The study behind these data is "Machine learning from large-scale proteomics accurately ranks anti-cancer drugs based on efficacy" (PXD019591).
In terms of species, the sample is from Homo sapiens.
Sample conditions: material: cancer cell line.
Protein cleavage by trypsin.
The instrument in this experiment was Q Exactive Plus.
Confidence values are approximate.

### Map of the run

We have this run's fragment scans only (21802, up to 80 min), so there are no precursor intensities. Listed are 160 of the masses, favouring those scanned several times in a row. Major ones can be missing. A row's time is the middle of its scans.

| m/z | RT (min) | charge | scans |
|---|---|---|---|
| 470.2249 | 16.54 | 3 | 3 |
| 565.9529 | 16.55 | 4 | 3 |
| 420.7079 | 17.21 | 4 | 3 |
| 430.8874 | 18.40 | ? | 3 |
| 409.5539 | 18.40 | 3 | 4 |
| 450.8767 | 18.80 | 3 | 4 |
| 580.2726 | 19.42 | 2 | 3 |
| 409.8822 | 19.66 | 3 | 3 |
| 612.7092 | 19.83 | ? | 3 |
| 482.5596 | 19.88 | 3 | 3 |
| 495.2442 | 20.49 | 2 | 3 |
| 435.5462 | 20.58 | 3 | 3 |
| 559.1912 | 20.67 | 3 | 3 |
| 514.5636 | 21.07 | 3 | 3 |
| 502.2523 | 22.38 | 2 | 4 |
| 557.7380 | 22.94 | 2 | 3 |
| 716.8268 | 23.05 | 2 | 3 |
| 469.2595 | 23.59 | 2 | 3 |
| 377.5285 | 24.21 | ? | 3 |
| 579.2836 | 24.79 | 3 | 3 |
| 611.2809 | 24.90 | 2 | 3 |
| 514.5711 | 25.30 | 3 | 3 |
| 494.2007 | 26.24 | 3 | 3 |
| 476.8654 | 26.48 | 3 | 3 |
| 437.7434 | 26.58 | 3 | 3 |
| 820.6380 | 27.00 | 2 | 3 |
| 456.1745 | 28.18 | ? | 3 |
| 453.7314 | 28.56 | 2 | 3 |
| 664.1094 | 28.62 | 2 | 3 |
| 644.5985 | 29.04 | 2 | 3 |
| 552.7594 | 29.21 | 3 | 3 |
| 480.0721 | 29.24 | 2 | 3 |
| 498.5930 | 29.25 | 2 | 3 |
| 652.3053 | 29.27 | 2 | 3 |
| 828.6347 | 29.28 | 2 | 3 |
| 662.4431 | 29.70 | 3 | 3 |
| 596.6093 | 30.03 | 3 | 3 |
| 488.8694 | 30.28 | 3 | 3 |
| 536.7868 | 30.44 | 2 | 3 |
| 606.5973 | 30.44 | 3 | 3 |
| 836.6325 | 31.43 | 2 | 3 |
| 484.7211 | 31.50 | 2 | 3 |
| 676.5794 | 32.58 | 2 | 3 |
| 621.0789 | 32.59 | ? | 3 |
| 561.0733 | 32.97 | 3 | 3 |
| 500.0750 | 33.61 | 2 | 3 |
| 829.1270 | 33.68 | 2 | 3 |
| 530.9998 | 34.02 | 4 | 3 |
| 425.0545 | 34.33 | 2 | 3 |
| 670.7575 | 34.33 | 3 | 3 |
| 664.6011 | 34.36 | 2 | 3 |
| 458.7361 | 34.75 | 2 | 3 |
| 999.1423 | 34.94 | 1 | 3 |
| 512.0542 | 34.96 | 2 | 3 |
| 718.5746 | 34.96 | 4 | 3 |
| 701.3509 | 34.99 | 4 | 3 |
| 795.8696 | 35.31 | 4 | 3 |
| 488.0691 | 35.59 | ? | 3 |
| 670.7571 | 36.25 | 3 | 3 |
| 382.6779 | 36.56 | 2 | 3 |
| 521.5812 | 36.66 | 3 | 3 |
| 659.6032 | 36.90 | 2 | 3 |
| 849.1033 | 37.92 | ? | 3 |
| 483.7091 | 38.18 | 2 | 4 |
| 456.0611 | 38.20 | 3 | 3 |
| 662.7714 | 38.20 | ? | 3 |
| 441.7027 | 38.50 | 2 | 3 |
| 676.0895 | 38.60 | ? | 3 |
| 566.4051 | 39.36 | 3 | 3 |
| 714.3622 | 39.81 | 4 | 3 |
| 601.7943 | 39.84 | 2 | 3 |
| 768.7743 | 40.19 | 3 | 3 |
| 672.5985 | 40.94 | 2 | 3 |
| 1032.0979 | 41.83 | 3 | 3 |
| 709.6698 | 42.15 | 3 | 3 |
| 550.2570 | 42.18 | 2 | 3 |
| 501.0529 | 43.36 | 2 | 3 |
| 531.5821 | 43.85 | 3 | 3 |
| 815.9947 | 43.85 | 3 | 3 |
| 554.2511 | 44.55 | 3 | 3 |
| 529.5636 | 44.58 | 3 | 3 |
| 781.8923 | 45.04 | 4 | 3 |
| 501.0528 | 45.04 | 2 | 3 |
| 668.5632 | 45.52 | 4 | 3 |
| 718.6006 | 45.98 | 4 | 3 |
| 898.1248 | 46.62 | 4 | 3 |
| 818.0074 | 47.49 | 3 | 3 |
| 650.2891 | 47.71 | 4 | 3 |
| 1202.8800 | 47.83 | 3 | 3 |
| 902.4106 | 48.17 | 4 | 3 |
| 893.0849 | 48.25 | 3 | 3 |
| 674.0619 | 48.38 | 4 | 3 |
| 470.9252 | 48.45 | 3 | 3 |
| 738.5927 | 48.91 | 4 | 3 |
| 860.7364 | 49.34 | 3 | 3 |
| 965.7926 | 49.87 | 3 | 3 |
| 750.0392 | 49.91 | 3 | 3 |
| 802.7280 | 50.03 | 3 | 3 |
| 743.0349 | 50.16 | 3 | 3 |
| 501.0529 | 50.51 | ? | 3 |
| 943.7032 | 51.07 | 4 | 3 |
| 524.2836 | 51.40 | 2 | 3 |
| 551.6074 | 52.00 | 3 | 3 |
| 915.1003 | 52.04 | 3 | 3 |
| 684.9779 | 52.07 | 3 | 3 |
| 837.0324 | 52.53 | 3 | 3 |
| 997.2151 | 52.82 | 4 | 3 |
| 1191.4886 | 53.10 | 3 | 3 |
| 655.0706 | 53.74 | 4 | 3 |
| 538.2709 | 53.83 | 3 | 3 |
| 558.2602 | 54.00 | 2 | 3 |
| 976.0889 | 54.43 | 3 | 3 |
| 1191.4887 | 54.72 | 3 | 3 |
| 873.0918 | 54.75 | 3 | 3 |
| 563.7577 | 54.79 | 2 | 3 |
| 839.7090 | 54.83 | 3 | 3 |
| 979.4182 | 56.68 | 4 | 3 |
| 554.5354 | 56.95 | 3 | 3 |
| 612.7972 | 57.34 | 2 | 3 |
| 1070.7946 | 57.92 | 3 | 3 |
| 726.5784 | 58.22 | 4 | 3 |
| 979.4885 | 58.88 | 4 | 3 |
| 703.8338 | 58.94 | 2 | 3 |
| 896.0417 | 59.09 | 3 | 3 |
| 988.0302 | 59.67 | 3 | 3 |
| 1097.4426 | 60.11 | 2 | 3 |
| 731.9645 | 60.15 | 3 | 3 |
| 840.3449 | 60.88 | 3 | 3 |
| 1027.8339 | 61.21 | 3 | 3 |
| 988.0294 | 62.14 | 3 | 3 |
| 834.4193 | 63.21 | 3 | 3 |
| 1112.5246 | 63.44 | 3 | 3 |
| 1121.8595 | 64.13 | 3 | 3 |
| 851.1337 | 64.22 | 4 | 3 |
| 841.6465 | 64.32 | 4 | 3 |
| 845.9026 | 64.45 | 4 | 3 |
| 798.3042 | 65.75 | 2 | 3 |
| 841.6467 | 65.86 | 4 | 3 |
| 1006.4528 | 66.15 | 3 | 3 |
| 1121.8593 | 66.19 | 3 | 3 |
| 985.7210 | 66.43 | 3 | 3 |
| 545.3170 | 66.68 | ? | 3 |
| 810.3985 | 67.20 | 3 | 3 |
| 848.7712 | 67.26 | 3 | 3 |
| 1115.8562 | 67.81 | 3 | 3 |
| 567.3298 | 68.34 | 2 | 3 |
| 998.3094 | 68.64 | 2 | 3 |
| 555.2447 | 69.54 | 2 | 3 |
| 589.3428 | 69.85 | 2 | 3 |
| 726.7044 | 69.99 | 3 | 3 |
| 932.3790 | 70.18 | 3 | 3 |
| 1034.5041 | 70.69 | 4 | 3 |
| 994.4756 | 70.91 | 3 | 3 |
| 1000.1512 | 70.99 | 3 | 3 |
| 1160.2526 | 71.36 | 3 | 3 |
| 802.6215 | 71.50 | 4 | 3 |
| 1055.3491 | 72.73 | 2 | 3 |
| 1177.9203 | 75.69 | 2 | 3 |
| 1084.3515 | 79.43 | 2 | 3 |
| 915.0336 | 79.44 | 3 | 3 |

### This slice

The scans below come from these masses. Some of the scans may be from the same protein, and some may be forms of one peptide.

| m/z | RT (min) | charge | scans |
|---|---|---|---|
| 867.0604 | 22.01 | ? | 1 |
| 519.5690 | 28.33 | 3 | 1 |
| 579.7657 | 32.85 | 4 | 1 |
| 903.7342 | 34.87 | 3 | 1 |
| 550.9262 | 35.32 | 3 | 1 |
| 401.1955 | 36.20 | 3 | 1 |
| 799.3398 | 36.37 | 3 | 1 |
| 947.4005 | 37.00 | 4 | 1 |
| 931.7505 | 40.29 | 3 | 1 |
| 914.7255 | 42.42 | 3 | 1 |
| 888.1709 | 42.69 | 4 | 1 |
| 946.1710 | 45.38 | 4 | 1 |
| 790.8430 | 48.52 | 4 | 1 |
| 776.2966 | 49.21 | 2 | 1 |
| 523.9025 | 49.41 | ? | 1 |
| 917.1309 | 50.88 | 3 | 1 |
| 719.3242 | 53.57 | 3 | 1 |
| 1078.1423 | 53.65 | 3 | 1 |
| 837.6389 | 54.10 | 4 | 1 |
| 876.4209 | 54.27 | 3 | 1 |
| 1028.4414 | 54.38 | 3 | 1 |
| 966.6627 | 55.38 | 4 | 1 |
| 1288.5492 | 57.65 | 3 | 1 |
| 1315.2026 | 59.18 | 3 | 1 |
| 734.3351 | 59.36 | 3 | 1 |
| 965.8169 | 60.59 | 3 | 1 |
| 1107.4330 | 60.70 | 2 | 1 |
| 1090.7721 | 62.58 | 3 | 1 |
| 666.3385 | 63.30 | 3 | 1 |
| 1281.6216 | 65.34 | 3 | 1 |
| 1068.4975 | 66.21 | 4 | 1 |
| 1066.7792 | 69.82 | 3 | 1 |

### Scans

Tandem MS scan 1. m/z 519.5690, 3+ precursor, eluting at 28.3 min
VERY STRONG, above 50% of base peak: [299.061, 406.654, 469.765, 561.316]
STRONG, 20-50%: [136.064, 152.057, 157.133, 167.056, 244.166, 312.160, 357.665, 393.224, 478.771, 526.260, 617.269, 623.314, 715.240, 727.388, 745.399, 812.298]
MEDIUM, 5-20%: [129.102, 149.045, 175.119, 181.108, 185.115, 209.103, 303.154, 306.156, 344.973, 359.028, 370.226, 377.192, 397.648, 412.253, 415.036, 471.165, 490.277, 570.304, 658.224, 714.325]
Assigned peaks:
- 129.102: y1-H2O
- 157.133: a2
- 181.108: internal AH-CO
- 209.103: internal AH
- 244.166: y2
- 306.156: internal AHP
- 357.665: y7-H3PO4²⁺
- 377.192: internal AHPA
- 393.224: b4
- 397.648: y7-H2O²⁺
- 406.654: y7²⁺
- 490.277: b5
- 561.316: b6
- 617.269: y6-H3PO4
- 658.224: y5
- 714.325: y7-H3PO4
- 715.240: y6
- 727.388: b8-H2O
- 745.399: b8
- 812.298: y7
Best match: ALAHPAPSPGSC(cam)S(ph)PK
Probability correct: 95%
Competing matches: none in contention
From: mRNA decay activator protein ZFP36L2 (ZFP36L2, P47974)

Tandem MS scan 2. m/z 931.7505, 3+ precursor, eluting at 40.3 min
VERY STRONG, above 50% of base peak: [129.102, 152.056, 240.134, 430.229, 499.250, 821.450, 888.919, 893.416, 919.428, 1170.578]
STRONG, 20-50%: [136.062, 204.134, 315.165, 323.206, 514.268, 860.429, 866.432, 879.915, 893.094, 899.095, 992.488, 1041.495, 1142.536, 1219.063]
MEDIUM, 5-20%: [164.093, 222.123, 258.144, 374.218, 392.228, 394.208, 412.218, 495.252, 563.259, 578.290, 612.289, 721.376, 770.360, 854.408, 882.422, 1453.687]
Assigned peaks:
- 129.102: y1-H2O
- 204.134: y2
- 240.134: b2-H2O
- 258.144: b2
- 315.165: b3
- 323.206: internal PPK
- 394.208: b4-H2O
- 412.218: b4
- 430.229: y4
- 495.252: b5-H2O
- 499.250: y5-H3PO4
- 563.259: y10-H3PO4²⁺
- 770.360: y14-H3PO4²⁺
- 821.450: y8-H3PO4
- 854.408: b17²⁺
- 888.919: b18-H3PO4²⁺
- 899.095: precursor-H3PO4³⁺
- 919.428: y8
- 1453.687: b15-H2O
Best match: EKGPTTGEGALDLSDVHS(ph)PPKS(ph)PEGK
Probability correct: 90%
Competing matches: none in contention
From: Centrosomal protein 43 (CEP43, O95684)

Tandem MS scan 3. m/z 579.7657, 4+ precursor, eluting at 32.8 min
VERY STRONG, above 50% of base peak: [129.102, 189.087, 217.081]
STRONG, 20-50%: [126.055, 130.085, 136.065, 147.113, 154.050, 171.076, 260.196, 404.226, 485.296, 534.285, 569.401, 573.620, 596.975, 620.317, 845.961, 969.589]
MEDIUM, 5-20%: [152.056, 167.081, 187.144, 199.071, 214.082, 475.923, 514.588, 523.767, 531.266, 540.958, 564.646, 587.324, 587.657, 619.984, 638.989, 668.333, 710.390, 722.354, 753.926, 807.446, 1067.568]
Assigned peaks:
- 129.102: y1-H2O
- 130.085: y1-NH3
- 147.113: y1
- 189.087: a2
- 199.071: b2-H2O
- 217.081: b2
- 260.196: y2
- 485.296: y9-H3PO4²⁺
- 534.285: y9²⁺
- 569.401: y5
- 596.975: y17³⁺
- 753.926: y15-H3PO4²⁺
- 969.589: y9-H3PO4
- 1067.568: y9
Best match: SESGS(ph)PSAGGHSKPPHS(ph)PLVLK
Probability correct: 70%
Competing matches: SES(ph)GSPSAGGHSKPPHS(ph)PLVLK (10%); SESGSPS(ph)AGGHSKPPHS(ph)PLVLK (10%)
The site of the modification is ambiguous.
From: Myc proto-oncogene protein (MYC, P01106)

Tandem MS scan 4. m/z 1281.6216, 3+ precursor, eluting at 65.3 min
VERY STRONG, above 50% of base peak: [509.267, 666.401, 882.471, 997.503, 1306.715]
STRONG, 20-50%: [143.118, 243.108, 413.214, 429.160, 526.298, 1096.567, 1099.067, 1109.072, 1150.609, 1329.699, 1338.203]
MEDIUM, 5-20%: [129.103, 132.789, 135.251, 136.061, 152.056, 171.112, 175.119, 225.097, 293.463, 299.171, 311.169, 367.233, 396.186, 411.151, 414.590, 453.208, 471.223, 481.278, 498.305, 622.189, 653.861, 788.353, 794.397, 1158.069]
Assigned peaks:
- 143.118: a2
- 171.112: b2
- 175.119: y1
- 243.108: internal QN
- 299.171: b3
- 396.186: b4-NH3
- 413.214: b4
- 429.160: internal DPES
- 471.223: internal QNID
- 498.305: a5
- 509.267: b5-NH3
- 526.298: b5
- 653.861: y11²⁺
- 666.401: y5
- 882.471: y7
- 997.503: y8
- 1096.567: y9
- 1306.715: y11
Best match: GIQNIDPESDPYVTPGSVLGGTATS(ph)PIVDTDHQLLR
Probability correct: 55%
Competing matches: GIQNIDPESDPYVT(ph)PGSVLGGTATSPIVDTDHQLLR (10%); GIQNIDPESDPYVTPGSVLGGTAT(ph)SPIVDTDHQLLR (5%); GIQNIDPESDPYVTPGSVLGGT(ph)ATSPIVDTDHQLLR (5%); none of these (25%)
The site of the modification is ambiguous.
From: Trinucleotide repeat-containing gene 6B protein (TNRC6B, Q9UPQ9), if the peptide is right

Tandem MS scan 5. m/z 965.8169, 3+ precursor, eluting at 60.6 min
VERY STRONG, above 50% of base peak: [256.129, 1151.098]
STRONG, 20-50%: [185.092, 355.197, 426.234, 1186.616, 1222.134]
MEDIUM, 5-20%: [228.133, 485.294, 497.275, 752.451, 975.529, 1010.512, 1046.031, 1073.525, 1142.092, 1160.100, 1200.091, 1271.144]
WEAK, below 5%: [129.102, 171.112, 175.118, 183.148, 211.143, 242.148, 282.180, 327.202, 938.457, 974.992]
Assigned peaks:
- 171.112: internal AV
- 175.118: y1
- 183.148: internal PL-CO
- 185.092: b2
- 211.143: internal PL
- 228.133: a3
- 242.148: internal AAV
- 256.129: b3
- 282.180: internal APL
- 327.202: a4
- 355.197: b4
- 426.234: b5
- 485.294: y4
- 497.275: b6
- 752.451: y7
- 974.992: y21-H3PO4²⁺
- 1010.512: y22-H3PO4²⁺
- 1046.031: y23-H3PO4²⁺
- 1073.525: y10
- 1151.098: y25-H3PO4²⁺
- 1186.616: y26-H3PO4²⁺
- 1200.091: y25²⁺
- 1222.134: y27-H3PO4²⁺
Best match: (ac)-AAAVAAPLAAGGEEAAATTSVPGS(ph)PGLPGRR
Probability correct: 85%
Competing matches: none of these (15%)
From: Leucine-rich repeat and calponin homology domain-containing protein 4 (LRCH4, O75427)

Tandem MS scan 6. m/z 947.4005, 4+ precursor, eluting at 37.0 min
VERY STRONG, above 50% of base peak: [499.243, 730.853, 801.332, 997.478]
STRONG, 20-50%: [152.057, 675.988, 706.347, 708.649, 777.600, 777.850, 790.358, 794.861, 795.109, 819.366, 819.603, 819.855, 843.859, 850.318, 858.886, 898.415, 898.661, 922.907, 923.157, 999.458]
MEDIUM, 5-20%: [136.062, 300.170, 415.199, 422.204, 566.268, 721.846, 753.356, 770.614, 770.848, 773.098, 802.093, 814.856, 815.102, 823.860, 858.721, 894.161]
Assigned peaks: -
Best match: none found

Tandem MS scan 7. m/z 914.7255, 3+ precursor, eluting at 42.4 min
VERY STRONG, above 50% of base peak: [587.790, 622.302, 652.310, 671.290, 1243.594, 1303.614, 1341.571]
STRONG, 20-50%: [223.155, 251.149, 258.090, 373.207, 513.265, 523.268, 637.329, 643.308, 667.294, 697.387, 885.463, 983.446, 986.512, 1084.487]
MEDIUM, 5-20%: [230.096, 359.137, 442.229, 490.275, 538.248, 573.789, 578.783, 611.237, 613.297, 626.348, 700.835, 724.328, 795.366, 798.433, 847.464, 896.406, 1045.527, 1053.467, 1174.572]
Assigned peaks:
- 223.155: a2
- 230.096: internal PC(cam)-CO
- 251.149: b2
- 258.090: internal PC(cam)
- 359.137: internal PC(cam)T
- 373.207: y3
- 442.229: y4-H3PO4
- 490.275: b4-H2O
- 513.265: y5-H3PO4
- 523.268: b9-H3PO4²⁺
- 587.790: b10-H3PO4²⁺
- 611.237: y5
- 622.302: y12-H3PO4²⁺
- 626.348: y6-H3PO4
- 637.329: b5
- 652.310: b11-H3PO4²⁺
- 671.290: y12²⁺
- 697.387: y7-H3PO4
- 700.835: b12-H3PO4²⁺
- 724.328: y6
- 795.366: y7
- 798.433: y8-H3PO4
- 847.464: b7
- 885.463: y9-H3PO4
- 896.406: y8
- 983.446: y9
- 986.512: y10-H3PO4
- 1045.527: b9-H3PO4
- 1084.487: y10
- 1174.572: b10-H3PO4
- 1243.594: y12-H3PO4
- 1303.614: b11-H3PO4
- 1341.571: y12
Best match: HIKEEPLS(ph)EEEPC(cam)TSTAIAS(ph)PEK
Probability correct: 99%
Competing matches: none in contention
From: Nucleolar protein 58 (NOP58, Q9Y2X3)

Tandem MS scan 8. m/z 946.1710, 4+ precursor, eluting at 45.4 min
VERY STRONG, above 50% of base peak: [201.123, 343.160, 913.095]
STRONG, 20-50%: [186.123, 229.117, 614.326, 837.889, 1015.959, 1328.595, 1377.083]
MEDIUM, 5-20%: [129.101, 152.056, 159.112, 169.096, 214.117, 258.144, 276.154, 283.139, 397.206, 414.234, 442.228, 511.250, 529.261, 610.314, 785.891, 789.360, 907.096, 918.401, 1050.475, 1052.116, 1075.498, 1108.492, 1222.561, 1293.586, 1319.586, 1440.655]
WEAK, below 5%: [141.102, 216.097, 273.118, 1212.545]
Assigned peaks:
- 129.101: y1-H2O
- 186.123: internal NV-CO
- 201.123: a2
- 214.117: internal NV
- 216.097: internal SQ
- 229.117: b2
- 258.144: y2-H2O
- 273.118: internal GSQ
- 276.154: y2
- 343.160: b3
- 414.234: a4
- 442.228: b4
- 511.250: b5-H2O
- 529.261: b5
- 610.314: b6-H2O
- 789.360: y14²⁺
- 837.889: y15²⁺
- 1015.959: y18²⁺
- 1050.475: y19-H3PO4²⁺
- 1052.116: y28³⁺
- 1222.561: b12-H2O
- 1293.586: y12
- 1328.595: y24-H3PO4²⁺
- 1440.655: y13
Best match: DINVSVGSQQPDTKDS(ph)PVC(cam)PHFTTNGNENSSIEK
Probability correct: 85%
Competing matches: none of these (15%)
From: Lipopolysaccharide-responsive and beige-like anchor protein (LRBA, P50851)

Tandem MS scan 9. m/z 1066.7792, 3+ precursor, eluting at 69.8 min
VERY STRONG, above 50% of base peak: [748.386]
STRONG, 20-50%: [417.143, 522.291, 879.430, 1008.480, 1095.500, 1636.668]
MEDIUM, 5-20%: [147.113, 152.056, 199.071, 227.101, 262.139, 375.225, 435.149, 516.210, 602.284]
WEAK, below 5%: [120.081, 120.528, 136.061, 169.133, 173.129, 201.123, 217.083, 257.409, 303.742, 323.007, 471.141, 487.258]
Assigned peaks:
- 120.081: Imm-F
- 147.113: y1
- 173.129: internal TV-CO
- 199.071: internal SE-H2O
- 201.123: internal TV
- 217.083: internal SE
- 227.101: internal PE
- 262.139: y2
- 375.225: y3
- 417.143: b4-H2O
- 435.149: b4
- 487.258: internal PEFL
- 516.210: b5-H2O
- 522.291: y4
- 602.284: internal PEFLD
- 748.386: y6
- 879.430: y7
- 1008.480: y8
- 1095.500: y9
Best match: DSMTVSEVTASISS(ph)PSEEDASEMPEFLDK
Probability correct: 35%
Competing matches: DSMTVSEVTAS(ph)ISSPSEEDASEMPEFLDK (10%); DSMTVS(ph)EVTASISSPSEEDASEMPEFLDK (10%); DSMTVSEVTASIS(ph)SPSEEDASEMPEFLDK (10%); none of these (35%)
The site of the modification is ambiguous.
From: Lipopolysaccharide-responsive and beige-like anchor protein (LRBA, P50851), if the peptide is right

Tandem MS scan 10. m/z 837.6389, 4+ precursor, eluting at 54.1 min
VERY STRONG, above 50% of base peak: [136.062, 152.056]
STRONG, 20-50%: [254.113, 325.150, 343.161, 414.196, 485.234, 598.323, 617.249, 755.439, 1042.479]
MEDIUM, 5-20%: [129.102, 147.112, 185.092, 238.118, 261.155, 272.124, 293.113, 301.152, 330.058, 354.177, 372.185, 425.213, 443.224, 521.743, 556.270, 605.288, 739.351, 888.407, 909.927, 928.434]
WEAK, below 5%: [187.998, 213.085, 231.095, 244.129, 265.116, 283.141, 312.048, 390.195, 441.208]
Assigned peaks:
- 129.102: y1-H2O
- 147.112: y1
- 244.129: y2-NH3
- 261.155: y2
- 617.249: b5
- 755.439: y7
- 909.927: y16²⁺
- 928.434: b8
Best match: SREEDPTLTEEEISAM(ox)Y(ph)SSVNKPGQLVNK
Probability correct: 25%
Competing matches: SREEDPTLTEEEISAM(ox)YS(ph)SVNKPGQLVNK (10%); SREEDPTLTEEEISAM(ox)YSS(ph)VNKPGQLVNK (10%); SREEDPTLTEEEIS(ph)AM(ox)YSSVNKPGQLVNK (5%); none of these (50%)
The site of the modification is ambiguous.
From: Phosphoprotein associated with glycosphingolipid-enriched microdomains 1 (PAG1, Q9NWQ8), if the peptide is right

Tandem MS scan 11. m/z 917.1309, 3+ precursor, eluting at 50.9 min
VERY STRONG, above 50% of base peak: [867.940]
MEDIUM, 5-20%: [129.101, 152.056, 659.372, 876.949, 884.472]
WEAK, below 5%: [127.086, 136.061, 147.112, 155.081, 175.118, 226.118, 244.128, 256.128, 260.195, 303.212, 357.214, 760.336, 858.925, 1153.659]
Assigned peaks:
- 129.101: y1-H2O
- 147.112: y1
- 226.118: b2-H2O
- 244.128: b2
- 260.195: y2
- 357.214: b3
- 659.372: y6
- 884.472: precursor-H3PO4³⁺
- 1153.659: y11
Best match: KDLSLGLDDSRTNT(ph)PQGVLPSSQLK
Probability correct: 40%
Competing matches: KDLS(ph)LGLDDSRTNTPQGVLPSSQLK (25%); KDLSLGLDDS(ph)RTNTPQGVLPSSQLK (15%); KDLSLGLDDSRT(ph)NTPQGVLPSSQLK (10%)
The site of the modification is ambiguous.
From: Cyclin-dependent kinase 13 (CDK13, Q14004)

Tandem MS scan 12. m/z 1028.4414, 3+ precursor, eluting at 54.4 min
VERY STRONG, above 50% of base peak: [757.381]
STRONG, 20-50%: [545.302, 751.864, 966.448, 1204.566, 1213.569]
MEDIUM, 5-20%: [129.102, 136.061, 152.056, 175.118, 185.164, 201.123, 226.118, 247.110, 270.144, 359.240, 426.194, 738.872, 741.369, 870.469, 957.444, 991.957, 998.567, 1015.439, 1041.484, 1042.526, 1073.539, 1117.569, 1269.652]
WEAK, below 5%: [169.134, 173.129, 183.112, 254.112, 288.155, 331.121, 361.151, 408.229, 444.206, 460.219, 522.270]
Assigned peaks:
- 173.129: a2
- 175.118: y1
- 183.112: b2-H2O
- 201.123: b2
- 226.118: internal PGA
- 270.144: b3-H2O
- 288.155: b3
- 359.240: y3
- 444.206: b5-H3PO4
- 545.302: y5
- 738.872: y13²⁺
- 757.381: y7
- 870.469: y8
- 966.448: y18-H3PO4²⁺
- 998.567: y9
- 1015.439: y18²⁺
Best match: LSSSS(ph)PGATVSPSS(ph)SDAEYDKLPDADLAR
Probability correct: 15%
Competing matches: LSSSS(ph)PGATVSPS(ph)SSDAEYDKLPDADLAR (15%); LSSSS(ph)PGATVSPSSS(ph)DAEYDKLPDADLAR (15%); LSSSSPGATVS(ph)PS(ph)SSDAEYDKLPDADLAR (10%); none of these (45%)
The site of the modification is ambiguous.
From: Nuclear receptor coactivator 7 (NCOA7, Q8NI08), if the peptide is right

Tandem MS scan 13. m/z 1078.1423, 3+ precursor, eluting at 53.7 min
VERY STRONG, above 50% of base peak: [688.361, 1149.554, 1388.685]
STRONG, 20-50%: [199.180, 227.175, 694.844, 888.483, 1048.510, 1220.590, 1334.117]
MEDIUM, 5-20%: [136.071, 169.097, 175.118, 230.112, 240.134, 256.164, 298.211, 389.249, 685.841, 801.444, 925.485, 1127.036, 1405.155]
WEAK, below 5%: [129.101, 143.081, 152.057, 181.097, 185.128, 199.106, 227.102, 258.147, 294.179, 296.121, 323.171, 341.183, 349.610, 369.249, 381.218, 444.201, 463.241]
Assigned peaks:
- 143.081: internal AA
- 169.097: internal PA
- 175.118: y1
- 181.097: internal PT-H2O
- 185.128: internal LA
- 199.106: internal PT
- 199.180: a2
- 227.102: internal PE
- 227.175: b2
- 230.112: internal AAS
- 240.134: internal PAA
- 256.164: internal LAA
- 298.211: b3
- 341.183: internal PAAT
- 369.249: b4
- 389.249: y3
- 685.841: y13-H2O²⁺
- 688.361: y6
- 694.844: y13²⁺
- 801.444: y7
- 888.483: y8
- 1048.510: y9
- 1149.554: y10
- 1220.590: y11
- 1388.685: y13
Best match: LLAASGSNS(ph)PTRSES(ph)PEPAATC(cam)SLPSDLTR
Probability correct: 30%
Competing matches: LLAAS(ph)GSNSPTRSES(ph)PEPAATC(cam)SLPSDLTR (15%); LLAASGS(ph)NSPTRSES(ph)PEPAATC(cam)SLPSDLTR (10%); LLAASGSNSPTRS(ph)ES(ph)PEPAATC(cam)SLPSDLTR (5%); none of these (40%)
The site of the modification is ambiguous.
From: CREB/ATF bZIP transcription factor (CREBZF, Q9NS37), if the peptide is right

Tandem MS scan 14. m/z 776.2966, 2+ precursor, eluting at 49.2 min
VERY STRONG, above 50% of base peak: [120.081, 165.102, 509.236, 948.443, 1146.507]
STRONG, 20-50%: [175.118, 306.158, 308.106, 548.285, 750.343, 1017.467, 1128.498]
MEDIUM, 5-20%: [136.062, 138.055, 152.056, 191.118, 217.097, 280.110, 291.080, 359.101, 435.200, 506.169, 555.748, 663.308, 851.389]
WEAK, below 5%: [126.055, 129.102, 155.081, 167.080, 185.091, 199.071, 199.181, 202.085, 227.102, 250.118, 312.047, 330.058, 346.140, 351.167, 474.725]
Assigned peaks:
- 120.081: Imm-F
- 175.118: y1
- 280.110: a2
- 306.158: y2
- 308.106: b2
- 435.200: y3
- 474.725: y8²⁺
- 506.169: b4-H3PO4
- 509.236: y9-H3PO4²⁺
- 548.285: y4
- 663.308: y5
- 750.343: y6
- 851.389: y7
- 948.443: y8
- 1017.467: y9-H3PO4
- 1146.507: y10-H3PO4
Best match: FC(cam)ES(ph)PTSDLEMR
Probability correct: 99%
Competing matches: none in contention
From: Zinc finger protein 608 (ZNF608, Q9ULD9)

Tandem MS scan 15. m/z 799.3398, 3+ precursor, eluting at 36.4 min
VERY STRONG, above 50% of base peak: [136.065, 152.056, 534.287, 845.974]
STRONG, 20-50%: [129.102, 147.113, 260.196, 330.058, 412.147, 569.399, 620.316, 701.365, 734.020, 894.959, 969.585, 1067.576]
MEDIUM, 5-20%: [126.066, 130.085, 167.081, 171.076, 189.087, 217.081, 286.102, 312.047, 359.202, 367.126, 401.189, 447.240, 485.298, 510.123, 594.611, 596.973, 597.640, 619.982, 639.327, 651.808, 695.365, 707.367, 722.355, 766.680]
Assigned peaks:
- 129.102: y1-H2O
- 130.085: y1-NH3
- 147.113: y1
- 189.087: a2
- 217.081: b2
- 260.196: y2
- 286.102: b3-H3PO4
- 485.298: y9-H3PO4²⁺
- 510.123: b5-H3PO4
- 534.287: y9²⁺
- 569.399: y5
- 701.365: y12-H2O²⁺
- 766.680: precursor-H3PO4³⁺
- 845.974: y17-H3PO4²⁺
- 894.959: y17²⁺
- 969.585: y9-H3PO4
Best match: SES(ph)GS(ph)PSAGGHSKPPHS(ph)PLVLK
Probability correct: 70%
Competing matches: S(ph)ESGS(ph)PSAGGHSKPPHS(ph)PLVLK (15%)
The site of the modification is ambiguous.
From: Myc proto-oncogene protein (MYC, P01106)

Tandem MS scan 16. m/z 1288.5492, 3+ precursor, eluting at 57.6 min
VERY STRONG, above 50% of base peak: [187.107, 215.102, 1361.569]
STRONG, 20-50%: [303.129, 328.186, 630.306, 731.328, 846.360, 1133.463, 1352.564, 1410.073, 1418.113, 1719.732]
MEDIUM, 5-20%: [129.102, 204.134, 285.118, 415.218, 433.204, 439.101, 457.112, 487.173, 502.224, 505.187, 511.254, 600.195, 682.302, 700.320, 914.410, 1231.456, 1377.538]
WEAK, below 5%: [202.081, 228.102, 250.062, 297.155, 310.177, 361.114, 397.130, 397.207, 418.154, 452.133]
Assigned peaks:
- 129.102: y1-H2O
- 187.107: a2
- 202.081: internal SN
- 204.134: y2
- 215.102: b2
- 285.118: internal SNT-H2O
- 303.129: internal SNT
- 310.177: b3-H2O
- 328.186: b3
- 361.114: internal C(cam)EA
- 397.207: b4-H2O
- 415.218: b4
- 418.154: internal NTSD
- 433.204: y4
- 502.224: y5-H3PO4
- 511.254: b5-H2O
- 600.195: y5
- 630.306: b6
- 700.320: b7-NH3
- 731.328: y7-H3PO4
- 846.360: y8-H3PO4
- 914.410: b9-NH3
- 1133.463: y11-H3PO4
- 1231.456: y11
- 1361.569: y26-H3PO4²⁺
- 1377.538: y13-H3PO4
- 1418.113: y27-H3PO4²⁺
- 1719.732: y16-H3PO4
Best match: DVISNTSDVIGTC(cam)EAADVAQKVDEDSAEDTQS(ph)NDGK
Probability correct: 90%
Competing matches: none in contention
From: STE20-like serine/threonine-protein kinase (SLK, Q9H2G2)

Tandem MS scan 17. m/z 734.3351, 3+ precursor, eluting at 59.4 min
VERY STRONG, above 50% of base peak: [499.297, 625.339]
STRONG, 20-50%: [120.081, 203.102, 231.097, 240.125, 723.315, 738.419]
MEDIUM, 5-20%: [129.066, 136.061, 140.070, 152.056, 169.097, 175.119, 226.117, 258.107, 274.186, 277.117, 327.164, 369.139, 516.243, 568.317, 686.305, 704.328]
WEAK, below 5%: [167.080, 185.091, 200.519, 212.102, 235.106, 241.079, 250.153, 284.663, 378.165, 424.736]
Assigned peaks:
- 120.081: Imm-F
- 167.080: internal SP-H2O
- 169.097: internal PA
- 175.119: y1
- 185.091: internal SP
- 203.102: a2
- 226.117: internal PQ
- 231.097: b2
- 235.106: internal FS
- 250.153: y4²⁺
- 258.107: internal EQ
- 274.186: y2
- 277.117: internal EF
- 284.663: y5-H3PO4²⁺
- 327.164: internal SPAA
- 378.165: b3
- 499.297: y4
- 516.243: internal PAAFE
- 568.317: y5-H3PO4
- 625.339: y6-H3PO4
- 704.328: b7
- 723.315: y6
- 738.419: y7-H3PO4
Best match: TEFSPAAFEQEQLGS(ph)PQVR
Probability correct: 99%
Competing matches: none in contention
From: Mastermind-like protein 1 (MAML1, Q92585)

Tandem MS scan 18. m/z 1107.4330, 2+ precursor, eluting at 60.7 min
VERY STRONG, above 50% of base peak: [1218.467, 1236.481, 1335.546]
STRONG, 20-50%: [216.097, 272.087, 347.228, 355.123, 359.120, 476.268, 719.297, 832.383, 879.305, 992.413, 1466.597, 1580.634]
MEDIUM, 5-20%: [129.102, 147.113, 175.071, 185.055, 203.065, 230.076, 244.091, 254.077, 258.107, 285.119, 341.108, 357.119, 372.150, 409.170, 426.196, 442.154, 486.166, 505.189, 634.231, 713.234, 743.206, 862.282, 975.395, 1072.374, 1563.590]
Assigned peaks:
- 129.102: y1-H2O
- 147.113: y1
- 175.071: a2
- 185.055: b2-H2O
- 203.065: b2
- 216.097: internal SQ
- 244.091: internal EN
- 258.107: internal QE
- 272.087: b3-H2O
- 347.228: y3
- 357.119: internal LY(ph)
- 359.120: b4-H2O
- 372.150: internal QEN
- 476.268: y4
- 486.166: internal LY(ph)E
- 505.189: b5
- 634.231: b6
- 719.297: y5
- 832.383: y6
- 862.282: b8-NH3
- 879.305: b8
- 975.395: y7-NH3
- 992.413: y7
- 1218.467: y9-H2O
- 1236.481: y9
- 1335.546: y10
- 1466.597: y11
- 1563.590: y12-NH3
- 1580.634: y12
Best match: DSSSQENMVEDC(cam)LY(ph)ETVK
Probability correct: 99%
Competing matches: none in contention
From: Phosphoprotein associated with glycosphingolipid-enriched microdomains 1 (PAG1, Q9NWQ8)

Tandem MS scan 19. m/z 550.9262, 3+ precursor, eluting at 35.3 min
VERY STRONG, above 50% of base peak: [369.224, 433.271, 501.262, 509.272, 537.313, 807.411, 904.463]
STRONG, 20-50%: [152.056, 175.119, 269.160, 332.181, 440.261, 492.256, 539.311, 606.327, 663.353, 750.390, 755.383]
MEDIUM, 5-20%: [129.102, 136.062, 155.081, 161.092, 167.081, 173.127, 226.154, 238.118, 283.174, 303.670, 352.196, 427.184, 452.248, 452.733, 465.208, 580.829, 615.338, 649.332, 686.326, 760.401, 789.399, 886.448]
Assigned peaks: -
Best match: no reliable match

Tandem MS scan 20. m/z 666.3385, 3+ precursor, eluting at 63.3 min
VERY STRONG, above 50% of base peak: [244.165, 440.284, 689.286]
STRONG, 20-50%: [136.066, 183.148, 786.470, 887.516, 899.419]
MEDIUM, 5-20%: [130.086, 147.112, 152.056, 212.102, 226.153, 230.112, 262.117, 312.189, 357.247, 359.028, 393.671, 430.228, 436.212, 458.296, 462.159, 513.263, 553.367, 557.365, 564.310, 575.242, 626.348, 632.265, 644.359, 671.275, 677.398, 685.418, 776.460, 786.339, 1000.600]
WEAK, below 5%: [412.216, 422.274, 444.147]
Assigned peaks:
- 130.086: y1-NH3
- 147.112: y1
- 212.102: internal GGP
- 226.153: y2-H2O
- 230.112: internal TQ
- 244.165: y2
- 312.189: internal TIP
- 357.247: y3
- 430.228: internal TTQV
- 440.284: y4-H2O
- 458.296: y4
- 462.159: b5-H3PO4
- 557.365: y5
- 575.242: b6-H3PO4
- 632.265: b7-H3PO4
- 685.418: y6
- 689.286: b8-H3PO4
- 786.339: b9-H3PO4
- 786.470: y7
- 887.516: y8
- 899.419: b10-H3PO4
- 1000.600: y9
Best match: GS(ph)YGDLGGPIITTQVTIPK
Probability correct: 99%
Competing matches: none in contention
From: Heterogeneous nuclear ribonucleoprotein K (HNRNPK, P61978)

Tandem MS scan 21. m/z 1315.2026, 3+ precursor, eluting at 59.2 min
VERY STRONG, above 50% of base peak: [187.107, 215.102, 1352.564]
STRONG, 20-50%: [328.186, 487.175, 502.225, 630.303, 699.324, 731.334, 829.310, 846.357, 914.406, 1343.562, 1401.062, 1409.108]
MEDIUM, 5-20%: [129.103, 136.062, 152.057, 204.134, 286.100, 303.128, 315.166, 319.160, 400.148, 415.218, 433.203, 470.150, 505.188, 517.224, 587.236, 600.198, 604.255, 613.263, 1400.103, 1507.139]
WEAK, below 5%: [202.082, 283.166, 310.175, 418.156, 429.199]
Relative to scan 16, the neutral mass is about 79.96 Da heavier. Recurring here: that scan's b2, b3, b4, b6, y2, y4 and y5.
Assigned peaks:
- 129.103: y1-H2O
- 187.107: a2
- 202.082: internal SN
- 204.134: y2
- 215.102: b2
- 303.128: internal SNT
- 310.175: b3-H2O
- 315.166: internal ISN
- 319.160: y3
- 328.186: b3
- 415.218: b4
- 418.156: internal NTSD
- 433.203: y4
- 502.225: y5-H3PO4
- 600.198: y5
- 630.303: b6
- 699.324: b7-H2O
- 731.334: y7-H3PO4
- 829.310: y7
- 846.357: y8-H3PO4
- 914.406: b9-NH3
Best match: DVISNTSDVIGTC(cam)EAADVAQKVDEDS(ph)AEDTQS(ph)NDGK
Probability correct: 50%
Competing matches: DVISNTSDVIGT(ph)C(cam)EAADVAQKVDEDSAEDTQS(ph)NDGK (25%); DVISNTS(ph)DVIGTC(cam)EAADVAQKVDEDSAEDTQS(ph)NDGK (10%); none of these (15%)
The site of the modification is ambiguous.
From: STE20-like serine/threonine-protein kinase (SLK, Q9H2G2)

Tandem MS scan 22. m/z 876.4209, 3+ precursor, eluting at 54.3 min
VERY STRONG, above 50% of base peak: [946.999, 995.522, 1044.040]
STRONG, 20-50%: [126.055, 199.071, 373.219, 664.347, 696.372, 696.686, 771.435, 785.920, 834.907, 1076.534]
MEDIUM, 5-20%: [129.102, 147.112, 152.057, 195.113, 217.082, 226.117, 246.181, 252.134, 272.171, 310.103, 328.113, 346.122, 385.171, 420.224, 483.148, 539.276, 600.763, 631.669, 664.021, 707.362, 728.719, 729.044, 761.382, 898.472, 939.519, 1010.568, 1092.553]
Assigned peaks:
- 195.113: internal PP
- 199.071: b2-H2O
- 217.082: b2
- 226.117: internal PQ
- 272.171: y2
- 328.113: b3-H2O
- 346.122: b3
- 373.219: y3
- 420.224: internal PPPQ
- 761.382: y21³⁺
- 771.435: y7
- 785.920: y15-H3PO4²⁺
- 834.907: y15²⁺
- 898.472: y17-H3PO4²⁺
- 939.519: y9-H3PO4
- 946.999: y18-H3PO4²⁺
- 995.522: y19-H3PO4²⁺
- 1010.568: y10-H3PO4
Best match: (ac)-SSEPPPPPQPPTHQAS(ph)VGLLDTPR
Probability correct: 99%
Competing matches: none in contention
From: Calcium-regulated heat-stable protein 1 (CARHSP1, Q9Y2V2)

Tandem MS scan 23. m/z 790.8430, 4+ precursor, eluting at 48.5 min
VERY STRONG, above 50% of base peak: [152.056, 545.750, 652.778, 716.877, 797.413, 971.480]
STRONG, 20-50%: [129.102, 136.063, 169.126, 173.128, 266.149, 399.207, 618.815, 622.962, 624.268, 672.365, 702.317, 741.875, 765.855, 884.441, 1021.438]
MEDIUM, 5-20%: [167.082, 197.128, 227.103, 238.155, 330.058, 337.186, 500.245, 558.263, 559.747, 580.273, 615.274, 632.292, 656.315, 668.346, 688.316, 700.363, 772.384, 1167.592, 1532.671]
Assigned peaks:
- 129.102: y1-H2O
- 173.128: a2
- 197.128: internal PV
- 227.103: internal PE
- 500.245: y4
- 558.263: b5
- 559.747: b11-H3PO4²⁺
- 618.815: y12-H3PO4²⁺
- 624.268: b12-H3PO4²⁺
- 652.778: b13-H3PO4²⁺
- 668.346: y13-H3PO4²⁺
- 700.363: y6
- 702.317: b7
- 716.877: y14-H3PO4²⁺
- 765.855: y14²⁺
- 797.413: y7
- 884.441: y8
- 971.480: y9
- 1021.438: b10-H3PO4
- 1167.592: y11
- 1532.671: b15-H3PO4
Best match: SLGYHGSSYS(ph)PEGVEPVS(ph)PVSSPSLTHDK
Probability correct: 70%
Competing matches: SLGYHGSS(ph)YSPEGVEPVS(ph)PVSSPSLTHDK (20%); SLGYHGS(ph)SYSPEGVEPVS(ph)PVSSPSLTHDK (5%)
The site of the modification is ambiguous.
From: Nuclear receptor corepressor 2 (NCOR2, Q9Y618)

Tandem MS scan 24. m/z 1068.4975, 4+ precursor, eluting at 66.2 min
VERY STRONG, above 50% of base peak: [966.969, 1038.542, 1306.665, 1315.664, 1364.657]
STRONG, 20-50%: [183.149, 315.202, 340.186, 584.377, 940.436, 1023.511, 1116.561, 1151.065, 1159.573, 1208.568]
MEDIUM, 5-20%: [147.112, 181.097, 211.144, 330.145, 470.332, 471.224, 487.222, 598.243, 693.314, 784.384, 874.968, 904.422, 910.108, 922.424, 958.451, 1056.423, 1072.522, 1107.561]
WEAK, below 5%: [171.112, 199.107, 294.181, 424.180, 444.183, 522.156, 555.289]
Assigned peaks:
- 147.112: y1
- 171.112: internal PT-CO
- 181.097: internal PT-H2O
- 183.149: internal PI-CO
- 199.107: internal PT
- 211.144: internal PI
- 340.186: internal PIE
- 470.332: y4
- 487.222: internal PIEM(ox)
- 522.156: b5-H2O
- 584.377: y5
- 874.968: y16²⁺
- 910.108: y25³⁺
- 958.451: b10-H3PO4
- 1038.542: y19²⁺
- 1056.423: b10
- 1116.561: y21-H3PO4²⁺
- 1315.664: y25-H3PO4²⁺
- 1364.657: y25²⁺
Best match: SSS(ph)PTSSLTQPIEM(ox)PTLSSS(ph)PTEERPTVGPGQQDNPLLK with an M+1 precursor
Probability correct: 25%
Competing matches: S(ph)SSPTSSLTQPIEM(ox)PTLSSS(ph)PTEERPTVGPGQQDNPLLK with an M+1 precursor (5%); SS(ph)SPTSSLTQPIEM(ox)PTLSSS(ph)PTEERPTVGPGQQDNPLLK with an M+1 precursor (5%); none of these (65%)
The site of the modification is ambiguous.
From: Lysine-specific demethylase 3B (KDM3B, Q7LBC6), if the peptide is right

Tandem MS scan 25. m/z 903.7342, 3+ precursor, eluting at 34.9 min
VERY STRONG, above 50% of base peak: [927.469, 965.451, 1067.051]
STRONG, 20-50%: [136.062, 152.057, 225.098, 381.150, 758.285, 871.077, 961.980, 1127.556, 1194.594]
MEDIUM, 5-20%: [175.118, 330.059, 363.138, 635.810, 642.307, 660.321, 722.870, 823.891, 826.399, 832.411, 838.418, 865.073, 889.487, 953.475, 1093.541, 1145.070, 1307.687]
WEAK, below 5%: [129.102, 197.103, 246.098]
Assigned peaks:
- 175.118: y1
- 197.103: a2
- 225.098: b2
- 381.150: b4-H3PO4
- 722.870: y13²⁺
- 758.285: b7-H3PO4
- 823.891: b16-H3PO4²⁺
- 871.077: precursor-H3PO4³⁺
- 927.469: y18²⁺
- 961.980: y19-H3PO4²⁺
- 965.451: y9
- 1067.051: y21-H3PO4²⁺
- 1093.541: y10
- 1194.594: y11
- 1307.687: y12
Best match: HSSS(ph)PLS(ph)PGGPTHLTKPTTTSSSER
Probability correct: 75%
Competing matches: HSS(ph)SPLS(ph)PGGPTHLTKPTTTSSSER (10%)
The site of the modification is ambiguous.
From: Nuclear receptor corepressor 2 (NCOR2, Q9Y618)

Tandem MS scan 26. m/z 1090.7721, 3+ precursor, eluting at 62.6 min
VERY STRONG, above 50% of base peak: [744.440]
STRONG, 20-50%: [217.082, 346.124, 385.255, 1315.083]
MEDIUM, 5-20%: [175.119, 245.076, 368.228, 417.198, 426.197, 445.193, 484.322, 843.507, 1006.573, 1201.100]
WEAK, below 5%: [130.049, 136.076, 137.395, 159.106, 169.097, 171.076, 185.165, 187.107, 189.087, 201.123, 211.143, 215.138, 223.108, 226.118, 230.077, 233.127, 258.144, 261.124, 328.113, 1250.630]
Assigned peaks:
- 136.076: Imm-Y
- 169.097: internal PA
- 175.119: y1
- 189.087: a2
- 211.143: internal PL
- 217.082: b2
- 226.118: internal PAG
- 233.127: internal PY-CO
- 245.076: internal DE
- 261.124: internal PY
- 328.113: b3-H2O
- 346.124: b3
- 368.228: y3-NH3
- 385.255: y3
- 417.198: a4
- 445.193: b4
- 484.322: y4
- 744.440: y6
- 843.507: y7
- 1006.573: y8
- 1250.630: y10
Best match: TDEVPAGGS(ph)RS(ph)EAEDEDDEDYVPYVPLR
Probability correct: 90%
Competing matches: none in contention
From: Probable ATP-dependent RNA helicase DDX41 (DDX41, Q9UJV9)

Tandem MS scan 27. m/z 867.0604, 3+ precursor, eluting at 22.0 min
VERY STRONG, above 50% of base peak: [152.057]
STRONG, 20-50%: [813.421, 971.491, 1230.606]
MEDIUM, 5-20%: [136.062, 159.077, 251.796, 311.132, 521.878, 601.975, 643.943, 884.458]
Assigned peaks:
- 159.077: b2
- 813.421: y7
- 884.458: y8
- 971.491: y9
- 1230.606: y12
Best match: ASNTST(ph)PTKGNTETSASASQTNHVK
Probability correct: 25%
Competing matches: ASNTS(ph)TPTKGNTETSASASQTNHVK (10%); ASNT(ph)STPTKGNTETSASASQTNHVK (10%); ASNTSTPT(ph)KGNTETSASASQTNHVK (5%); none of these (50%)
The site of the modification is ambiguous.
From: Cyclin-dependent kinase 13 (CDK13, Q14004), if the peptide is right

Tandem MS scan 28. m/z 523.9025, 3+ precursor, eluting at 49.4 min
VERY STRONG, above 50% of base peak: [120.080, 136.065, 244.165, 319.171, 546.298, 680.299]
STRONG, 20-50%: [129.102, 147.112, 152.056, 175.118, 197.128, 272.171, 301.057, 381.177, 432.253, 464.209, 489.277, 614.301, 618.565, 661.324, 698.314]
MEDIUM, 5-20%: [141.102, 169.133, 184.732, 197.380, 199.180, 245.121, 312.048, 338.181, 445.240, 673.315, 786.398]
Assigned peaks:
- 120.080: Imm-F
- 175.118: y1
- 319.171: y3
- 381.177: internal PPGE
- 432.253: y4
- 489.277: y5
- 546.298: y6
- 661.324: y7
- 698.314: b7-H3PO4
Best match: FST(ph)PPGELDGGISGR
Probability correct: 65%
Competing matches: FS(ph)TPPGELDGGISGR (35%)
The site of the modification is ambiguous.
From: BCL11 transcription factor A (BCL11A, Q9H165)

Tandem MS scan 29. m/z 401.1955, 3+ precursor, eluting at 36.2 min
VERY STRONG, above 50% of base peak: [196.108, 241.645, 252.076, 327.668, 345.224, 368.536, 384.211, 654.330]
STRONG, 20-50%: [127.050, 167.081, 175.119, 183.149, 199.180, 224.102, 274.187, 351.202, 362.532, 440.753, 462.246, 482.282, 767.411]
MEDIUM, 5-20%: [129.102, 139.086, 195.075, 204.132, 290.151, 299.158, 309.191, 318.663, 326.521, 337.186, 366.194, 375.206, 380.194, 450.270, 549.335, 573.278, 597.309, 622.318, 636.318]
Assigned peaks:
- 127.050: b2-H3PO4
- 175.119: y1
- 224.102: b3-H3PO4
- 241.645: y4²⁺
- 274.187: y2
- 290.151: y5-H2O²⁺
- 299.158: y5²⁺
- 318.663: y6-H2O²⁺
- 326.521: y9³⁺
- 327.668: y6²⁺
- 337.186: b4-H3PO4
- 345.224: y3
- 368.536: precursor-H3PO4³⁺
- 375.206: y7-H2O²⁺
- 380.194: b8-H3PO4²⁺
- 384.211: y7²⁺
- 440.753: y8²⁺
- 450.270: b5-H3PO4
- 482.282: y4
- 597.309: y5
- 622.318: b7-H3PO4
- 636.318: y6-H2O
- 654.330: y6
- 767.411: y7
Best match: GS(ph)PLLGDHAVR
Probability correct: 99%
Competing matches: none in contention
From: Protein FAM117A (FAM117A, Q9C073)

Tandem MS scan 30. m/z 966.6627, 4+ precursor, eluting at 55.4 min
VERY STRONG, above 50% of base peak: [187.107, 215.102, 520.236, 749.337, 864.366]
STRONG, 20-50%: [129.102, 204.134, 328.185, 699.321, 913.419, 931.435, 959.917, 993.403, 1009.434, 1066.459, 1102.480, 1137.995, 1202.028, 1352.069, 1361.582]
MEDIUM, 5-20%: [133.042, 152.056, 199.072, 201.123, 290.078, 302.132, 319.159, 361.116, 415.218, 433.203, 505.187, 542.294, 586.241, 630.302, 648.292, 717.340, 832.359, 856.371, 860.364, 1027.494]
The same neutral mass as scan 16, at another charge, but 2 min earlier. A modification may sit on another residue here, which would move the fragments between the two sites. Recurring here: that scan's b2, b3, b4, b6, y2 and y4.
Assigned peaks:
- 129.102: y1-H2O
- 133.042: Imm-C(cam)
- 187.107: a2
- 201.123: internal IS
- 204.134: y2
- 215.102: b2
- 290.078: internal C(cam)E
- 302.132: y3-NH3
- 319.159: y3
- 328.185: b3
- 361.116: internal C(cam)EA
- 415.218: b4
- 433.203: y4
- 520.236: y5
- 630.302: b6
- 648.292: y6
- 699.321: b7-H2O
- 717.340: b7
- 749.337: y7
- 832.359: b8
- 860.364: y16-H3PO4²⁺
- 864.366: y8
- 913.419: b9-H2O
- 931.435: b9
- 959.917: y18-H3PO4²⁺
- 993.403: y9
- 1009.434: y19-H3PO4²⁺
- 1027.494: b10-NH3
- 1102.480: y21-H3PO4²⁺
- 1137.995: y22-H3PO4²⁺
- 1361.582: y26-H3PO4²⁺
Best match: DVISNTSDVIGTC(cam)EAADVAQKVDEDS(ph)AEDTQSNDGK
Probability correct: 99%
Competing matches: none in contention
From: STE20-like serine/threonine-protein kinase (SLK, Q9H2G2)

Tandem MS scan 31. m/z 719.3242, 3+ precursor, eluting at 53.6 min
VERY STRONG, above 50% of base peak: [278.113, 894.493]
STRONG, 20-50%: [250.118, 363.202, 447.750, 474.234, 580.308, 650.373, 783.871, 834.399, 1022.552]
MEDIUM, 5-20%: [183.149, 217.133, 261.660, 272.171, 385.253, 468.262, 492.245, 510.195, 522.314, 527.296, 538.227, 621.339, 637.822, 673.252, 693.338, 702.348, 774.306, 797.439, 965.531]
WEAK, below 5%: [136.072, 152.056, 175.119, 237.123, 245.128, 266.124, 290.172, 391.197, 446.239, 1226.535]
Assigned peaks:
- 175.119: y1
- 217.133: internal PF-CO
- 245.128: internal PF
- 261.660: y4²⁺
- 266.124: internal HGA
- 272.171: y2
- 278.113: b3-H3PO4
- 290.172: y5²⁺
- 385.253: y3
- 391.197: b4-H3PO4
- 447.750: y8²⁺
- 492.245: b5-H3PO4
- 522.314: y4
- 580.308: y11²⁺
- 637.822: y12²⁺
- 650.373: y6
- 693.338: y13-H2O²⁺
- 702.348: y13²⁺
- 783.871: y14²⁺
- 797.439: y7
- 834.399: y15²⁺
- 894.493: y8
- 965.531: y9
- 1022.552: y10
Best match: (pyro)-QS(ph)PLTYEDHGAPFAGHLPR
Probability correct: 99%
Competing matches: none in contention
From: Nuclear receptor corepressor 2 (NCOR2, Q9Y618)

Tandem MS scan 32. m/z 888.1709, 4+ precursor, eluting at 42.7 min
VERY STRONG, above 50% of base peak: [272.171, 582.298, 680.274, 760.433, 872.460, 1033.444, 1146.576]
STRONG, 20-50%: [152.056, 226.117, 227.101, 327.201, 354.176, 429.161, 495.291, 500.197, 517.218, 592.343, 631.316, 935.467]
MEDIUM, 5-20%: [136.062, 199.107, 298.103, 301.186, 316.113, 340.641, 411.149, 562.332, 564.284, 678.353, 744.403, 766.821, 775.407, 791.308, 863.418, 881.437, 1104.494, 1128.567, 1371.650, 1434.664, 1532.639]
Assigned peaks:
- 199.107: internal PT
- 226.117: internal PQ
- 227.101: internal PE
- 272.171: y2
- 298.103: b3-H2O
- 316.113: b3
- 327.201: internal PTK
- 340.641: y6²⁺
- 354.176: internal PQQ
- 429.161: internal PESD
- 495.291: internal PTKPA
- 500.197: internal PESDA
- 582.298: y6-H3PO4
- 592.343: internal PTKPAP
- 631.316: internal PPPPQN
- 678.353: internal PPQNLQ
- 680.274: y6
- 766.821: y14²⁺
- 791.308: y7-NH3
- 863.418: b9-H2O
- 881.437: b9
- 935.467: y9-H3PO4
- 1033.444: y9
- 1128.567: b12-H2O
- 1146.576: b12
- 1434.664: y14-H3PO4
- 1532.639: y14
Best match: EDAAPTKPAPPAPPPPQNLQPESDAPQQPGSS(ph)PR
Probability correct: 75%
Competing matches: EDAAPTKPAPPAPPPPQNLQPESDAPQQPGS(ph)SPR (15%)
The site of the modification is ambiguous.
From: Nuclear receptor corepressor 2 (NCOR2, Q9Y618)

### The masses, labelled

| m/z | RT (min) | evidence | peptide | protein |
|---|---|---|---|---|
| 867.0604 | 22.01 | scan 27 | ASNTST(ph)PTKGNTETSASASQTNHVK (only a guess) | CDK13, if the peptide is right |
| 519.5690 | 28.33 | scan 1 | ALAHPAPSPGSC(cam)S(ph)PK | ZFP36L2 |
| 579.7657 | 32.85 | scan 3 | SESGS(ph)PSAGGHSKPPHS(ph)PLVLK (site uncertain) | MYC |
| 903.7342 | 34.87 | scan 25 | HSSS(ph)PLS(ph)PGGPTHLTKPTTTSSSER (site uncertain) | NCOR2 |
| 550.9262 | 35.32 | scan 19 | unlabelled | - |
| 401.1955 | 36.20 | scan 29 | GS(ph)PLLGDHAVR | FAM117A |
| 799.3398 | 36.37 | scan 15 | SES(ph)GS(ph)PSAGGHSKPPHS(ph)PLVLK (site uncertain) | MYC |
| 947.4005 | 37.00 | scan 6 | unlabelled | - |
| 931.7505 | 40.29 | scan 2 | EKGPTTGEGALDLSDVHS(ph)PPKS(ph)PEGK | CEP43 |
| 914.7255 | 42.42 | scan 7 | HIKEEPLS(ph)EEEPC(cam)TSTAIAS(ph)PEK | NOP58 |
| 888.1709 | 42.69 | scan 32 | EDAAPTKPAPPAPPPPQNLQPESDAPQQPGSS(ph)PR (site uncertain) | NCOR2 |
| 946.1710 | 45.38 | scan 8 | DINVSVGSQQPDTKDS(ph)PVC(cam)PHFTTNGNENSSIEK | LRBA |
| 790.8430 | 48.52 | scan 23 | SLGYHGSSYS(ph)PEGVEPVS(ph)PVSSPSLTHDK (site uncertain) | NCOR2 |
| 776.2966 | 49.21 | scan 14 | FC(cam)ES(ph)PTSDLEMR | ZNF608 |
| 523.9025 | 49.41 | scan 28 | FST(ph)PPGELDGGISGR (site uncertain) | BCL11A |
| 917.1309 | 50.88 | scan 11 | KDLSLGLDDSRTNT(ph)PQGVLPSSQLK (site uncertain) | CDK13 |
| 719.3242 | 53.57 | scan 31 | (pyro)-QS(ph)PLTYEDHGAPFAGHLPR | NCOR2 |
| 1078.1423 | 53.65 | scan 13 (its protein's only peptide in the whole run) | LLAASGSNS(ph)PTRSES(ph)PEPAATC(cam)SLPSDLTR (only a guess) | CREBZF, if the peptide is right (rests on one peptide) |
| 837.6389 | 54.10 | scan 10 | SREEDPTLTEEEISAM(ox)Y(ph)SSVNKPGQLVNK (only a guess) | PAG1, if the peptide is right |
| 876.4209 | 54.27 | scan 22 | (ac)-SSEPPPPPQPPTHQAS(ph)VGLLDTPR | CARHSP1 |
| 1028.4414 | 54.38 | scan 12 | LSSSS(ph)PGATVSPSS(ph)SDAEYDKLPDADLAR (only a guess) | NCOA7, if the peptide is right |
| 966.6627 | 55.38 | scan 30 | DVISNTSDVIGTC(cam)EAADVAQKVDEDS(ph)AEDTQSNDGK | SLK |
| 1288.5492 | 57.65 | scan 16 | DVISNTSDVIGTC(cam)EAADVAQKVDEDSAEDTQS(ph)NDGK | SLK |
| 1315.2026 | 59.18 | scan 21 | DVISNTSDVIGTC(cam)EAADVAQKVDEDS(ph)AEDTQS(ph)NDGK (site uncertain) | SLK |
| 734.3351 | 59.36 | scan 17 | TEFSPAAFEQEQLGS(ph)PQVR | MAML1 |
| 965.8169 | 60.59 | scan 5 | (ac)-AAAVAAPLAAGGEEAAATTSVPGS(ph)PGLPGRR | LRCH4 |
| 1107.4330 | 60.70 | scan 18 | DSSSQENMVEDC(cam)LY(ph)ETVK | PAG1 |
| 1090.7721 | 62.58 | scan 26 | TDEVPAGGS(ph)RS(ph)EAEDEDDEDYVPYVPLR | DDX41 |
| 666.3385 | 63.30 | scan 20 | GS(ph)YGDLGGPIITTQVTIPK | HNRNPK |
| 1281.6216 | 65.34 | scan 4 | GIQNIDPESDPYVTPGSVLGGTATS(ph)PIVDTDHQLLR (uncertain) | TNRC6B, if the peptide is right |
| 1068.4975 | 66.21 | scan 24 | SSS(ph)PTSSLTQPIEM(ox)PTLSSS(ph)PTEERPTVGPGQQDNPLLK with an M+1 precursor (only a guess) | KDM3B, if the peptide is right |
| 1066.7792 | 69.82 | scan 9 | DSMTVSEVTASISS(ph)PSEEDASEMPEFLDK (only a guess) | LRBA, if the peptide is right |

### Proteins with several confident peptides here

- Scans 23, 25, 31 and 32: 4 peptides of Nuclear receptor corepressor 2 (NCOR2, Q9Y618). These scans cover residues 987-1020, 1538-1556, 1772-1796 and 2037-2065 of its 2514 residues.